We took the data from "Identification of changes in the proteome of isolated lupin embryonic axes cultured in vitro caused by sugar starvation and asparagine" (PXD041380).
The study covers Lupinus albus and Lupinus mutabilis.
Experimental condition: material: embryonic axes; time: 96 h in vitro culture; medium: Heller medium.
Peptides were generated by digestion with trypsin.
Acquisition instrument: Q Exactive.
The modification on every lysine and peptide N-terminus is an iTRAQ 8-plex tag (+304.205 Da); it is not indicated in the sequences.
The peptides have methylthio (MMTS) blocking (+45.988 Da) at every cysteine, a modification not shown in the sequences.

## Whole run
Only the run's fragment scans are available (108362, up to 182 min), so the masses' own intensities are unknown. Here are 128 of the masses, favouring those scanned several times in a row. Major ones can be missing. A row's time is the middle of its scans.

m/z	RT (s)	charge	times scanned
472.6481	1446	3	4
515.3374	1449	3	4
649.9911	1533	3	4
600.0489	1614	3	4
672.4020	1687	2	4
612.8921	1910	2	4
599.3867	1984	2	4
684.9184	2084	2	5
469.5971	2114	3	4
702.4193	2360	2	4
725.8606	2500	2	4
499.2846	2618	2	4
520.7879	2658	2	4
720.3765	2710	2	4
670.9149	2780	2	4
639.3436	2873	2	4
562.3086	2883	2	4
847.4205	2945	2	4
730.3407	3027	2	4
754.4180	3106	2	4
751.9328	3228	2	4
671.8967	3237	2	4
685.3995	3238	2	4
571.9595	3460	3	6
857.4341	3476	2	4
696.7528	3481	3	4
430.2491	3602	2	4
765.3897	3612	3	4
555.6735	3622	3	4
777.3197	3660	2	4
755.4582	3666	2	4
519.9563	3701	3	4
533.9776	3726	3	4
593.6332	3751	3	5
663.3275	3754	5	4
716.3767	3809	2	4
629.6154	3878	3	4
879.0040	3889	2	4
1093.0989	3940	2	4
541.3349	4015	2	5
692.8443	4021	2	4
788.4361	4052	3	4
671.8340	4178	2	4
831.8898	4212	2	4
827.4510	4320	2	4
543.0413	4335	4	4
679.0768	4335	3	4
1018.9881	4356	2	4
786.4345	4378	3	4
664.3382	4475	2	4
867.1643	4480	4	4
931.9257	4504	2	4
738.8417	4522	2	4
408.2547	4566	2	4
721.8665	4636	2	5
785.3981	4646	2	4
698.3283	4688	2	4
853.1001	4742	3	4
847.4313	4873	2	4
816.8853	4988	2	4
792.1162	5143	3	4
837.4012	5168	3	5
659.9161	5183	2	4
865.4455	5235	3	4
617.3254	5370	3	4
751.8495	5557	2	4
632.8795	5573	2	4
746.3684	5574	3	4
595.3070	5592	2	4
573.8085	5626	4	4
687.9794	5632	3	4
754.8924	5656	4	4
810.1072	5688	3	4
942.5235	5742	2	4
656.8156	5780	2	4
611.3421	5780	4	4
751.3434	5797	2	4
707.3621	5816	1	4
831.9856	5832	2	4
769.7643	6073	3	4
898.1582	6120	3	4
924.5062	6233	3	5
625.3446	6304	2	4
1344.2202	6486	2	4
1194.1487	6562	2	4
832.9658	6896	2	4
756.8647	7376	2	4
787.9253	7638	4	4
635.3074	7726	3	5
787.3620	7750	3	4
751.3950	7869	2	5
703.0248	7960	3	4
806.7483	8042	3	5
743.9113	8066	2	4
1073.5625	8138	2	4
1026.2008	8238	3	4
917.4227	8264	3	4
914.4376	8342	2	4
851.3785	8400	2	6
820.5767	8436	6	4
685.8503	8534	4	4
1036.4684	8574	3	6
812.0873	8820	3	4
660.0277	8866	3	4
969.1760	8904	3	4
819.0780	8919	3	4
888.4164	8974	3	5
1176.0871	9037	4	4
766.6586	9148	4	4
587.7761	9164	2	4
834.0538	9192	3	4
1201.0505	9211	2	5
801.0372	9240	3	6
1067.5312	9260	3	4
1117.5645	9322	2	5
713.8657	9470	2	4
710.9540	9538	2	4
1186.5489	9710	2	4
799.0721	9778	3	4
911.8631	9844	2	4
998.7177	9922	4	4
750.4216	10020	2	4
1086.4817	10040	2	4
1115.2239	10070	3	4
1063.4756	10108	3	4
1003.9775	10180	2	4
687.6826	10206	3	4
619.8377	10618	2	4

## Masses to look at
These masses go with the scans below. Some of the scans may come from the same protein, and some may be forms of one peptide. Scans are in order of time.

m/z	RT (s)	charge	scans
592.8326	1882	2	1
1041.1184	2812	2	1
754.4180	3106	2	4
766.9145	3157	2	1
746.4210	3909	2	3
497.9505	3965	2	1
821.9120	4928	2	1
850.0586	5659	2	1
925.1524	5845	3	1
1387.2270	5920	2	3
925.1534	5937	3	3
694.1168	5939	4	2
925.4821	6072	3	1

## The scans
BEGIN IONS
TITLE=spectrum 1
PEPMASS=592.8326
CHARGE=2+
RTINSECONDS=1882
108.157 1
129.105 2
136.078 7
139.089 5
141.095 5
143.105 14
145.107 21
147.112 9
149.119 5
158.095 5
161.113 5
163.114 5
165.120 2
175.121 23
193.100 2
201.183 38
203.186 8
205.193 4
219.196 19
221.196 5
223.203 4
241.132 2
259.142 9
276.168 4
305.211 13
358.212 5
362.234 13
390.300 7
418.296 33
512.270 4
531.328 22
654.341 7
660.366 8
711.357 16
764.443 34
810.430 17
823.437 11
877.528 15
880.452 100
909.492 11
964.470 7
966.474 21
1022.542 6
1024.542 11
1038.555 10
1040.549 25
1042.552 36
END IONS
Ranking:
1. GYEGVVTR (prob. 99%)
From: Putative ribosomal protein L3 (Lalb_Chr21g0305531, A0A6A4NEC3, Lupinus albus)
Annotated peaks: Imm-Y 136.078, y1-NH3 158.095, y1 175.121, y2-NH3 259.142, y2 276.168, cleaved tag 305.211, y3-NH3 358.212, b1 362.234, y5 531.328, b3 654.341, y6 660.366, b4 711.357, b5 810.430, y7 823.437, b6 909.492

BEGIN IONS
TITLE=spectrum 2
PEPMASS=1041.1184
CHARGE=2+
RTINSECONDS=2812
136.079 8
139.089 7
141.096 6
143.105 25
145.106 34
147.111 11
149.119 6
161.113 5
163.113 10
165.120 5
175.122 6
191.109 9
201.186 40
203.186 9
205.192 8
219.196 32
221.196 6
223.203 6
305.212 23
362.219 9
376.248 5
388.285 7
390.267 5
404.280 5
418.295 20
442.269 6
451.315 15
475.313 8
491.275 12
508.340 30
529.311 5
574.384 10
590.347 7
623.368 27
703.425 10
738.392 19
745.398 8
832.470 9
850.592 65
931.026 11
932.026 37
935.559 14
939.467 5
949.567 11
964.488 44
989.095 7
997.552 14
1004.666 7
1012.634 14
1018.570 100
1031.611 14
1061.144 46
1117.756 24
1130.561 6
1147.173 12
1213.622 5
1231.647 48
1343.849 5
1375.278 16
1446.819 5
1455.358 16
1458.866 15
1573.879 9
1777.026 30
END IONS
Ranking:
1. LKPGIPQ[+0.9840]N[+0.9840]DGK (prob. 98%)
From: asparagine--tRNA ligase (LLUT_LOCUS22938, A0AAV1XKJ8, Lupinus luteus)
Annotated peaks: cleaved tag 305.212, b1 418.295, y1 451.315, y2 508.340, y3 623.368, y4 738.392, y10²⁺ 832.470, b2 850.592, y6 964.488, b4 1004.666, b5 1117.756, y9-H2O 1213.622, y9 1231.647, b7 1343.849, b8 1458.866, b9 1573.879

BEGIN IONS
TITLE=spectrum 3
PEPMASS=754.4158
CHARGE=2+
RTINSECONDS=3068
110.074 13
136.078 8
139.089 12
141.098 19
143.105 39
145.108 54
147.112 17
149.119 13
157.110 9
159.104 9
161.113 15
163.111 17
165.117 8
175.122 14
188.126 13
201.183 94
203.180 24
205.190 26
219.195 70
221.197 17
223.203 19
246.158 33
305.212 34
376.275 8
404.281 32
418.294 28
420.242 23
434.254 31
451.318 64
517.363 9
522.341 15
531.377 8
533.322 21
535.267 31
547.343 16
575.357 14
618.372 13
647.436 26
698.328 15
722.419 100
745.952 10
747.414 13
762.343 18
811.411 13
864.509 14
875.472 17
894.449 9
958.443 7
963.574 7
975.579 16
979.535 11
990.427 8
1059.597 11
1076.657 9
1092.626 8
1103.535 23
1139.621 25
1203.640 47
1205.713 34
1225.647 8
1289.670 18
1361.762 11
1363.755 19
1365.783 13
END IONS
Ranking:
1. DDYLM[+15.9949]VK (prob. 90%)
From: Putative ribosomal protein L3 (Lalb_Chr21g0305531, A0A6A4NEC3, Lupinus albus)
Annotated peaks: Imm-Y 136.078, cleaved tag 305.212, b1 420.242, y1 451.318, b2 535.267, b3 698.328, p-CH4SO²⁺ 722.419, b4 811.411, b5-CH4SO 894.449, b5 958.443

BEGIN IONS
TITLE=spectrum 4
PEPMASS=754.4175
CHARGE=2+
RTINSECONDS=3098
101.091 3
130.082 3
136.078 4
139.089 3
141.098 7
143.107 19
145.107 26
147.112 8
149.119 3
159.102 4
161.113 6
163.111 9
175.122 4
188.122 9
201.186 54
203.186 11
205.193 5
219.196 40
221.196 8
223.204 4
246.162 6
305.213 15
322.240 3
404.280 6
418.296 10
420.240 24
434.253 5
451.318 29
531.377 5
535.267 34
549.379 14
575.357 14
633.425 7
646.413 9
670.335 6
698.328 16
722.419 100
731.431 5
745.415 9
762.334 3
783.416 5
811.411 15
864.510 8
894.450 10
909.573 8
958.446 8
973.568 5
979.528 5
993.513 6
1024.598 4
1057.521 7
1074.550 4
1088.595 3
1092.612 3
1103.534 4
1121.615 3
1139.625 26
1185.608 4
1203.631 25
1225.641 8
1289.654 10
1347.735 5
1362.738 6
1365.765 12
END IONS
Same precursor as scan 3. Shared peaks include scan 3's b1, b2, b3, b4, b5 and y1.
Ranking:
1. DDYLM[+15.9949]VK (prob. 99%)
From: Putative ribosomal protein L3 (Lalb_Chr21g0305531, A0A6A4NEC3, Lupinus albus)
Annotated peaks: Imm-Y 136.078, cleaved tag 305.213, b1 420.240, y1 451.318, b2 535.267, y3-CH4SO 633.425, a3 670.335, b3 698.328, p-CH4SO²⁺ 722.419, p-H2O²⁺ 745.415, a4 783.416, b4 811.411, b5-CH4SO 894.450, y5-CH4SO 909.573, b5 958.446, y5 973.568, b6-CH4SO 993.513, y6-CH4SO 1024.598, b6 1057.521, y6 1088.595

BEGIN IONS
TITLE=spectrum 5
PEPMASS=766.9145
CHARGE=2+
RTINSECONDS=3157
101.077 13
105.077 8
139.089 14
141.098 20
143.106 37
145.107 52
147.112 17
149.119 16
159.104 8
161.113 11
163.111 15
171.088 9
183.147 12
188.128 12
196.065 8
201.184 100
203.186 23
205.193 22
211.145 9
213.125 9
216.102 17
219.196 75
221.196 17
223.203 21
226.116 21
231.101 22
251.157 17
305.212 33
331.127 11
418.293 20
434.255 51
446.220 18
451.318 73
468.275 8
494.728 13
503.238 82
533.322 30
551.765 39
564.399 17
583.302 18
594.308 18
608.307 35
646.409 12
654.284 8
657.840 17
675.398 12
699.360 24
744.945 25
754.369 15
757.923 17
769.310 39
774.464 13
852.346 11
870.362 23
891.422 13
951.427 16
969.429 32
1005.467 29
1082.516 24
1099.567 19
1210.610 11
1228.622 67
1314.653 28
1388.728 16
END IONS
Ranking:
1. ECADTVIK (prob. 99%)
From: Putative EGF-like calcium-binding domain, PA domain, complement Clr-like EGF (Lalb_Chr09g0319601, A0A6A4PYE9, Lupinus albus)
Annotated peaks: cleaved tag 305.212, b1 434.255, y1 451.318, y2 564.399, b3 654.284, p-H2O²⁺ 757.923, b4 769.310, b5-H2O 852.346, b5 870.362, b6-H2O 951.427, b6 969.429, b7 1082.516, y7 1099.567

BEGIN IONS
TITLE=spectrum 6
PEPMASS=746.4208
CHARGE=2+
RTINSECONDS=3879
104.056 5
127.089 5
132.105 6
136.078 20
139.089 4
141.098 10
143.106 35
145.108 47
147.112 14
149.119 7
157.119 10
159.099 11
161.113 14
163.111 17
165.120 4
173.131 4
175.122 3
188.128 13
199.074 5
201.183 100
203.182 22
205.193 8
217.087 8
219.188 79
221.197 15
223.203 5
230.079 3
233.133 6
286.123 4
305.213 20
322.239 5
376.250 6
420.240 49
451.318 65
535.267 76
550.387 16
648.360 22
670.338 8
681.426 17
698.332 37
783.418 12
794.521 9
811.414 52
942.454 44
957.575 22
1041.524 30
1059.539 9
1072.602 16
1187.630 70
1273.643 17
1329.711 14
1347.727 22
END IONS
Compared with scan 3, the neutral mass is about 15.99 Da lighter. Recurring here: scan 3's b1, b2, b3, b4 and y1. Moved by the same mass: that scan's b5 to 942.454.
Ranking:
1. DDYLMVK (prob. 99%)
From: Putative ribosomal protein L3 (Lalb_Chr21g0305531, A0A6A4NEC3, Lupinus albus)
Annotated peaks: Imm-Y 136.078, cleaved tag 305.213, b1 420.240, y1 451.318, b2 535.267, y2 550.387, a3 670.338, y3 681.426, b3 698.332, a4 783.418, b4 811.414, b5 942.454, y5 957.575, b6 1041.524, y6 1072.602

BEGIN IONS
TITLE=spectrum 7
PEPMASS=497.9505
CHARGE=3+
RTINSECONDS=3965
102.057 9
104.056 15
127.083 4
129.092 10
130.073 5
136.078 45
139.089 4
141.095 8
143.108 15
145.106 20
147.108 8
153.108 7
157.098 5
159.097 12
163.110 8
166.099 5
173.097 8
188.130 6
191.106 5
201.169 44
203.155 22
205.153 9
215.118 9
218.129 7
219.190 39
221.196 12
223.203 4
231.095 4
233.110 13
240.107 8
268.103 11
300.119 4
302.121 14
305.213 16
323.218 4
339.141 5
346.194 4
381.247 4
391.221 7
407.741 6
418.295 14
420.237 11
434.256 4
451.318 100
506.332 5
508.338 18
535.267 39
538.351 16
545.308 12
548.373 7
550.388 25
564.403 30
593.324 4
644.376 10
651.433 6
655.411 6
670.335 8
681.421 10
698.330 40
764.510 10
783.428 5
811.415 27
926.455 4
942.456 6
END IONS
The same neutral mass as scan 6, in a different charge state. Recurring here: that scan's b1, b2, b3, b4, b5, y1, y2 and y3.
Ranking:
1. DDYLMVK (prob. 99%)
From: Putative ribosomal protein L3 (Lalb_Chr21g0305531, A0A6A4NEC3, Lupinus albus)
Annotated peaks: Imm-Y 136.078, cleaved tag 305.213, b1 420.237, y1 451.318, b2 535.267, y2 550.388, a3 670.335, y3 681.421, b3 698.330, b4 811.415, b5 942.456

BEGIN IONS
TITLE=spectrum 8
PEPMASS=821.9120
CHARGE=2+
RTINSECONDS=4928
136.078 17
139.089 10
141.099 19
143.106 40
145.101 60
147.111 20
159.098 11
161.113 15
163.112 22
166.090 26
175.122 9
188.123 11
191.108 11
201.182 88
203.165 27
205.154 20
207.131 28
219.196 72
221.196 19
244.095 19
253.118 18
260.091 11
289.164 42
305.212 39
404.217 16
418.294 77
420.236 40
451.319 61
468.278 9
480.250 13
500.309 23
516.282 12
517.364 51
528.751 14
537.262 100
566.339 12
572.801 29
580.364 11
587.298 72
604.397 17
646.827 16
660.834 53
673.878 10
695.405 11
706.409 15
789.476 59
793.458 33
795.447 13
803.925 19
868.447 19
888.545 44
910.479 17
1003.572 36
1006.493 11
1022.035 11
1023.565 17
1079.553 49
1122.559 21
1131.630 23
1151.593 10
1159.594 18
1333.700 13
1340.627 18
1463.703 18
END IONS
Ranking:
1. IVSGQVDQSDGSF (prob. 99%)
From: Ferredoxin (Lalb_Chr19g0136461, A0A6A4NYZ7, Lupinus albus)
Annotated peaks: y2 253.118, cleaved tag 305.212, b1 418.294, b2 517.364, b3 604.397, b5 789.476, b6 888.545, b7 1003.572, b8 1131.630, b10 1333.700

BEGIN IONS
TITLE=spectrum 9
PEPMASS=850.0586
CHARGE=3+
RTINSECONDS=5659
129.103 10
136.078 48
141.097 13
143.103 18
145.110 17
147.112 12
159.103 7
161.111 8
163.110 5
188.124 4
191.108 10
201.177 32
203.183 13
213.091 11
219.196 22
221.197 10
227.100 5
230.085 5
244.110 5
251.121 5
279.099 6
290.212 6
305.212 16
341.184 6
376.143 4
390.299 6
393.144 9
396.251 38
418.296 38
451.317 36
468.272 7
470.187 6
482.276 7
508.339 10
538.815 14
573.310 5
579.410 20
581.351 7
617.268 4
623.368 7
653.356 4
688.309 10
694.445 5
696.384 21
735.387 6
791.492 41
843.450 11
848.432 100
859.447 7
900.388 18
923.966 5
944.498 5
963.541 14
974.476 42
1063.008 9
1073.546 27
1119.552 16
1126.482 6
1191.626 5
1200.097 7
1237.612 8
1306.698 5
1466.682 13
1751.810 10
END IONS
Ranking:
1. YCAPDPEQDFSTGYDGK selected as M+1 (prob. 98%)
From: Putative EGF-like calcium-binding domain, PA domain, complement Clr-like EGF (Lalb_Chr09g0319601, A0A6A4PYE9, Lupinus albus)
Annotated peaks: cleaved tag 305.212, y1 451.317, b1 468.272, y2 508.339, b2 617.268, y3 623.368, b3 688.309, y5 843.450, b5 900.388, y6 944.498, b7 1126.482

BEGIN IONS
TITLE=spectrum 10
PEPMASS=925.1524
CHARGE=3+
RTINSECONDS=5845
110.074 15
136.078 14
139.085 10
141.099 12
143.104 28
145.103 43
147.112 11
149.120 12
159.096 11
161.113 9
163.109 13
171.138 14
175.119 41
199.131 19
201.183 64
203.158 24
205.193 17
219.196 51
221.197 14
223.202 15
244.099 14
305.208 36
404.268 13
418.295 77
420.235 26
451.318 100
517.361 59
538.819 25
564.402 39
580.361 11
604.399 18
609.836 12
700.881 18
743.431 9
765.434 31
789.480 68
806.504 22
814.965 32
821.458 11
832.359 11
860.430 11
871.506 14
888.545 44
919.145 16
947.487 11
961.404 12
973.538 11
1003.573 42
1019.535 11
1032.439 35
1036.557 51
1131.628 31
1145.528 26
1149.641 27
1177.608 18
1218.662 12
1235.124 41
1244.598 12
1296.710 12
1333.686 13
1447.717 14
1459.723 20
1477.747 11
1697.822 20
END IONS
Relative to scan 8, the neutral mass is about 1130.63 Da heavier. The peaks in common include scan 8's b1, b2, b3, b5, b6, b7, b8 and b10.
Ranking:
1. IVSGQVDQSDGSFLDDNQLK (prob. 99%)
From: Ferredoxin (Lalb_Chr19g0136461, A0A6A4NYZ7, Lupinus albus)
Annotated peaks: b1 418.295, y1 451.318, b2 517.361, y2 564.402, b3 604.399, b5 789.480, y4 806.504, b6 888.545, p-H2O³⁺ 919.145, b7 1003.573, y6-NH3 1019.535, y6 1036.557, b8 1131.628, y7 1149.641, b9 1218.662, y8 1296.710, b10 1333.686, b12-H2O 1459.723, b12 1477.747

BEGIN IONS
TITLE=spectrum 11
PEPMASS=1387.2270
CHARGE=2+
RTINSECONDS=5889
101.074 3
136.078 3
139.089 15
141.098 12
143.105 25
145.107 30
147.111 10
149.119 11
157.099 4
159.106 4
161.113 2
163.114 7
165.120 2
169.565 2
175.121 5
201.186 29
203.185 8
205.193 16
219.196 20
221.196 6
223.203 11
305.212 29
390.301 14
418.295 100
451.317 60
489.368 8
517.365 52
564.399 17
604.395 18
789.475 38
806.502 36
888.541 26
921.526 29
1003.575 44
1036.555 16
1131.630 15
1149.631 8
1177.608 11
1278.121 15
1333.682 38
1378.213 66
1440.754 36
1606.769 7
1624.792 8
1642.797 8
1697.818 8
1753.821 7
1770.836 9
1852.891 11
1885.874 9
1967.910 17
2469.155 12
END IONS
The same neutral mass as scan 10, at another charge. Recurring here: that scan's b7, b8, b10, y1, y2, y4, y6 and y7.
Ranking:
1. IVSGQVDQSDGSFLDDNQLK (prob. 99%)
From: Ferredoxin (Lalb_Chr19g0136461, A0A6A4NYZ7, Lupinus albus)
Annotated peaks: cleaved tag 305.212, a1 390.301, b1 418.295, y1 451.317, a2 489.368, b2 517.365, y2 564.399, b3 604.395, b5 789.475, y4 806.502, b6 888.541, y5 921.526, b7 1003.575, y6 1036.555, b8 1131.630, y7 1149.631, b10 1333.682, p-H2O²⁺ 1378.213, y10 1440.754, b13 1624.792, y12 1642.797, y13-NH3 1753.821, b15 1852.891, y14 1885.874

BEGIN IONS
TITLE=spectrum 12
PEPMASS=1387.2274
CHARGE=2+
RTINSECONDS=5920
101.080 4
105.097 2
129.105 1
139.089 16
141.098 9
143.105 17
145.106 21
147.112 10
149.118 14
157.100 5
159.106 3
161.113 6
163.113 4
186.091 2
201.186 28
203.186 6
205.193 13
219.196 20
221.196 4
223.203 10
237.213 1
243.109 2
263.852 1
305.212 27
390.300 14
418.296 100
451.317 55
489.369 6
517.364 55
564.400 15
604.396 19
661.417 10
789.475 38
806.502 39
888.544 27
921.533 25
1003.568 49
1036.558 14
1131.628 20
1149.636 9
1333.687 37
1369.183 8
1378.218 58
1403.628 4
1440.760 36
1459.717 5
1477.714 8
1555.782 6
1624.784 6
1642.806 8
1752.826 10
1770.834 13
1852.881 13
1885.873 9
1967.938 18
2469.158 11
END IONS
The same precursor as scan 11. The peaks in common include scan 11's y1, y2, y4, y5, y6, y7, y10 and y12.
Ranking:
1. IVSGQVDQSDGSFLDDNQLK (prob. 99%)
From: Ferredoxin (Lalb_Chr19g0136461, A0A6A4NYZ7, Lupinus albus)
Annotated peaks: internal NQ 243.109, cleaved tag 305.212, a1 390.300, b1 418.296, y1 451.317, a2 489.369, b2 517.364, y2 564.400, b3 604.396, b4 661.417, b5 789.475, y4 806.502, b6 888.544, y5 921.533, b7 1003.568, y6 1036.558, b8 1131.628, y7 1149.636, b10 1333.687, p-H2O²⁺ 1378.218, y10 1440.760, b12-H2O 1459.717, y11 1555.782, y12 1642.806, b16 1967.938

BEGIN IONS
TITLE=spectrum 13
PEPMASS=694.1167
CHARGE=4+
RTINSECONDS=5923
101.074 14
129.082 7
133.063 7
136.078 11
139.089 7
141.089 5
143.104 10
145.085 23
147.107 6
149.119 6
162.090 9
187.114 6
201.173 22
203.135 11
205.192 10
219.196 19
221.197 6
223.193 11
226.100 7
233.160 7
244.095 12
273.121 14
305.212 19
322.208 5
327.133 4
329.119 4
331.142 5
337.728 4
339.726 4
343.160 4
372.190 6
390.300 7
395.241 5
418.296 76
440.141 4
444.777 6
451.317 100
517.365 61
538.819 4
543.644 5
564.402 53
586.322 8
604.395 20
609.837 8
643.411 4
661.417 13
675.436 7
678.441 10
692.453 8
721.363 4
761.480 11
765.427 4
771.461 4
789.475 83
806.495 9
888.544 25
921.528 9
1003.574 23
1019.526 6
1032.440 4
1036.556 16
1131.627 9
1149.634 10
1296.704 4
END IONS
Same neutral mass as scan 11, in a different charge state. The peaks in common include that scan's b7, b8, y1, y2, y4, y5, y6 and y7.
Ranking:
1. IVSGQVDQSDGSFLDDNQLK (prob. 99%)
From: Ferredoxin (Lalb_Chr19g0136461, A0A6A4NYZ7, Lupinus albus)
Annotated peaks: cleaved tag 305.212, internal QVD 343.160, internal VSGQ 372.190, a1 390.300, y4-NH3²⁺ 395.241, b1 418.296, y1 451.317, b2 517.365, y2 564.402, b3 604.395, b4-H2O 643.411, b4 661.417, y3-NH3 675.436, y3 692.453, a5 761.480, b5-H2O 771.461, b5 789.475, y4 806.495, b6 888.544, y5 921.528, b7 1003.574, y6-NH3 1019.526, y6 1036.556, b8 1131.627, y7 1149.634, y8 1296.704

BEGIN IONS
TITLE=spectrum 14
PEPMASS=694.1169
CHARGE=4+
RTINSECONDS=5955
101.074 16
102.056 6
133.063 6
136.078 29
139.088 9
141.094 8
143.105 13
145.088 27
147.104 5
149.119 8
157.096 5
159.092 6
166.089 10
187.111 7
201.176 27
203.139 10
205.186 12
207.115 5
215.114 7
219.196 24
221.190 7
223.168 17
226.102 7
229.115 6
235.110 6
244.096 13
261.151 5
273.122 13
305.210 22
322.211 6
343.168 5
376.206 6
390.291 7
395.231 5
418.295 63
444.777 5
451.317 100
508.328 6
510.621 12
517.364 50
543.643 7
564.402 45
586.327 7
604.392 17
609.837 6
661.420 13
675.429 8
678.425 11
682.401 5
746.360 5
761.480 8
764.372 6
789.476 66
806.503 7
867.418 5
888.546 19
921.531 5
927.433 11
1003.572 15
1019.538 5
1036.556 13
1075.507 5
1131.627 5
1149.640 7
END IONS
Same precursor as scan 13. Recurring here: scan 13's b7, b8, y1, y2, y4, y5, y6 and y7.
Ranking:
1. IVSGQVDQSDGSFLDDNQLK (prob. 99%)
From: Ferredoxin (Lalb_Chr19g0136461, A0A6A4NYZ7, Lupinus albus)
Annotated peaks: internal SGQ 273.122, cleaved tag 305.210, b1 418.295, y1 451.317, b2 517.364, y2 564.402, b3 604.392, b4 661.420, y3-NH3 675.429, a5 761.480, b5 789.476, y4 806.503, b6 888.546, y5 921.531, b7 1003.572, y6-NH3 1019.538, y6 1036.556, b8 1131.627, y7 1149.640

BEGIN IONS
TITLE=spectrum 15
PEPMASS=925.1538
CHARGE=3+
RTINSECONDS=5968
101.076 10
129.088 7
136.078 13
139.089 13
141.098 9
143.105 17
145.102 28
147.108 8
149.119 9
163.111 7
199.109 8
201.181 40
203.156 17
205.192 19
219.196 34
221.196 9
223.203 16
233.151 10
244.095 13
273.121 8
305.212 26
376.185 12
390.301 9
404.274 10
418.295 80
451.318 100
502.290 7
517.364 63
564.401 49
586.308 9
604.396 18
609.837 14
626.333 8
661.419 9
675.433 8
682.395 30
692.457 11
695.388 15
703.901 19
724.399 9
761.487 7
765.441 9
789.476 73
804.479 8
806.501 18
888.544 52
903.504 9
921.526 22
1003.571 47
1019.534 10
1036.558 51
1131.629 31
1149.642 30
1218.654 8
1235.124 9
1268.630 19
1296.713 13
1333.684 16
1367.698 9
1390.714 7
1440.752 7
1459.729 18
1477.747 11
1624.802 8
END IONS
The same neutral mass as scan 11, in a different charge state. The peaks in common include scan 11's b13, y1, y2, y4, y5, y6, y7 and y10.
Ranking:
1. IVSGQVDQSDGSFLDDNQLK (prob. 99%)
From: Ferredoxin (Lalb_Chr19g0136461, A0A6A4NYZ7, Lupinus albus)
Annotated peaks: internal DQ 244.095, internal SGQ 273.121, cleaved tag 305.212, internal FLD 376.185, a1 390.301, b1 418.295, y1 451.318, b2 517.364, y2 564.401, b3 604.396, b4 661.419, y3-NH3 675.433, y3 692.457, b5 789.476, y4 806.501, b6 888.544, y5 921.526, b7 1003.571, y6-NH3 1019.534, y6 1036.558, b8 1131.629, y7 1149.642, b9 1218.654, y8 1296.713, b10 1333.684, b11 1390.714, y10 1440.752, b12-H2O 1459.729, b12 1477.747, b13 1624.802

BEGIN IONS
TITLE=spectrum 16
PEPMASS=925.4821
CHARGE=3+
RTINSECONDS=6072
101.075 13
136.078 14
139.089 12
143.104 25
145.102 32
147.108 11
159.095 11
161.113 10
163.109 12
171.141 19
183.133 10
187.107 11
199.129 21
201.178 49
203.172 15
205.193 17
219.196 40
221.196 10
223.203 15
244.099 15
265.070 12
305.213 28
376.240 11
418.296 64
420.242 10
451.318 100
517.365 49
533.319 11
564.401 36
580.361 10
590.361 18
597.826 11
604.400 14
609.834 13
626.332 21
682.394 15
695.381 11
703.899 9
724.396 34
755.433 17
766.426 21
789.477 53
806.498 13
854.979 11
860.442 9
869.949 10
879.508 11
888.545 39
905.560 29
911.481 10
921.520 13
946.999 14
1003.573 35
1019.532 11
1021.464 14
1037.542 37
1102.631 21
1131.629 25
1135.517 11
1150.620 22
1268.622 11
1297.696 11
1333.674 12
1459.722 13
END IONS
Ranking: not identified

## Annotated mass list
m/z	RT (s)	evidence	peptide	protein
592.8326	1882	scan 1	GYEGVVTR	Putative ribosomal protein L3 (A0A6A4NEC3)
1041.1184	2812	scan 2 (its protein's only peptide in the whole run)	LKPGIPQ[+0.9840]N[+0.9840]DGK	asparagine--tRNA ligase (A0AAV1XKJ8) (rests on one peptide)
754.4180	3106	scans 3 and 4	DDYLM[+15.9949]VK	Putative ribosomal protein L3 (A0A6A4NEC3)
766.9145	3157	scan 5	ECADTVIK	Putative EGF-like calcium-binding domain, PA domain, complement Clr-like EGF (A0A6A4PYE9)
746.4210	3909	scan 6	DDYLMVK	Putative ribosomal protein L3 (A0A6A4NEC3)
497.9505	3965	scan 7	DDYLMVK	Putative ribosomal protein L3 (A0A6A4NEC3)
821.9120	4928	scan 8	IVSGQVDQSDGSF	Ferredoxin (A0A6A4NYZ7)
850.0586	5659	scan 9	YCAPDPEQDFSTGYDGK selected as M+1	Putative EGF-like calcium-binding domain, PA domain, complement Clr-like EGF (A0A6A4PYE9)
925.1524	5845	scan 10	IVSGQVDQSDGSFLDDNQLK	Ferredoxin (A0A6A4NYZ7)
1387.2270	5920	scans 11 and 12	IVSGQVDQSDGSFLDDNQLK	Ferredoxin (A0A6A4NYZ7)
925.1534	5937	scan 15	IVSGQVDQSDGSFLDDNQLK	Ferredoxin (A0A6A4NYZ7)
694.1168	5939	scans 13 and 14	IVSGQVDQSDGSFLDDNQLK	Ferredoxin (A0A6A4NYZ7)
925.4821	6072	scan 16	unassigned	-

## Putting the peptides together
- Scans 1, 3, 4, 6 and 7: 2 peptides of Putative ribosomal protein L3 (Lalb_Chr21g0305531, A0A6A4NEC3, Lupinus albus). These scans cover residues 235-242 and 330-336 of its 396 residues.
- Scans 5 and 9: 2 peptides of Putative EGF-like calcium-binding domain, PA domain, complement Clr-like EGF (Lalb_Chr09g0319601, A0A6A4PYE9, Lupinus albus). These scans cover residues 259-275 and 321-328 of its 626 residues.
- Scans 8, 10, 11, 12, 13, 14 and 15: 2 peptides of Ferredoxin (Lalb_Chr19g0136461, A0A6A4NYZ7, Lupinus albus). These scans cover residues 110-129 of its 155 residues.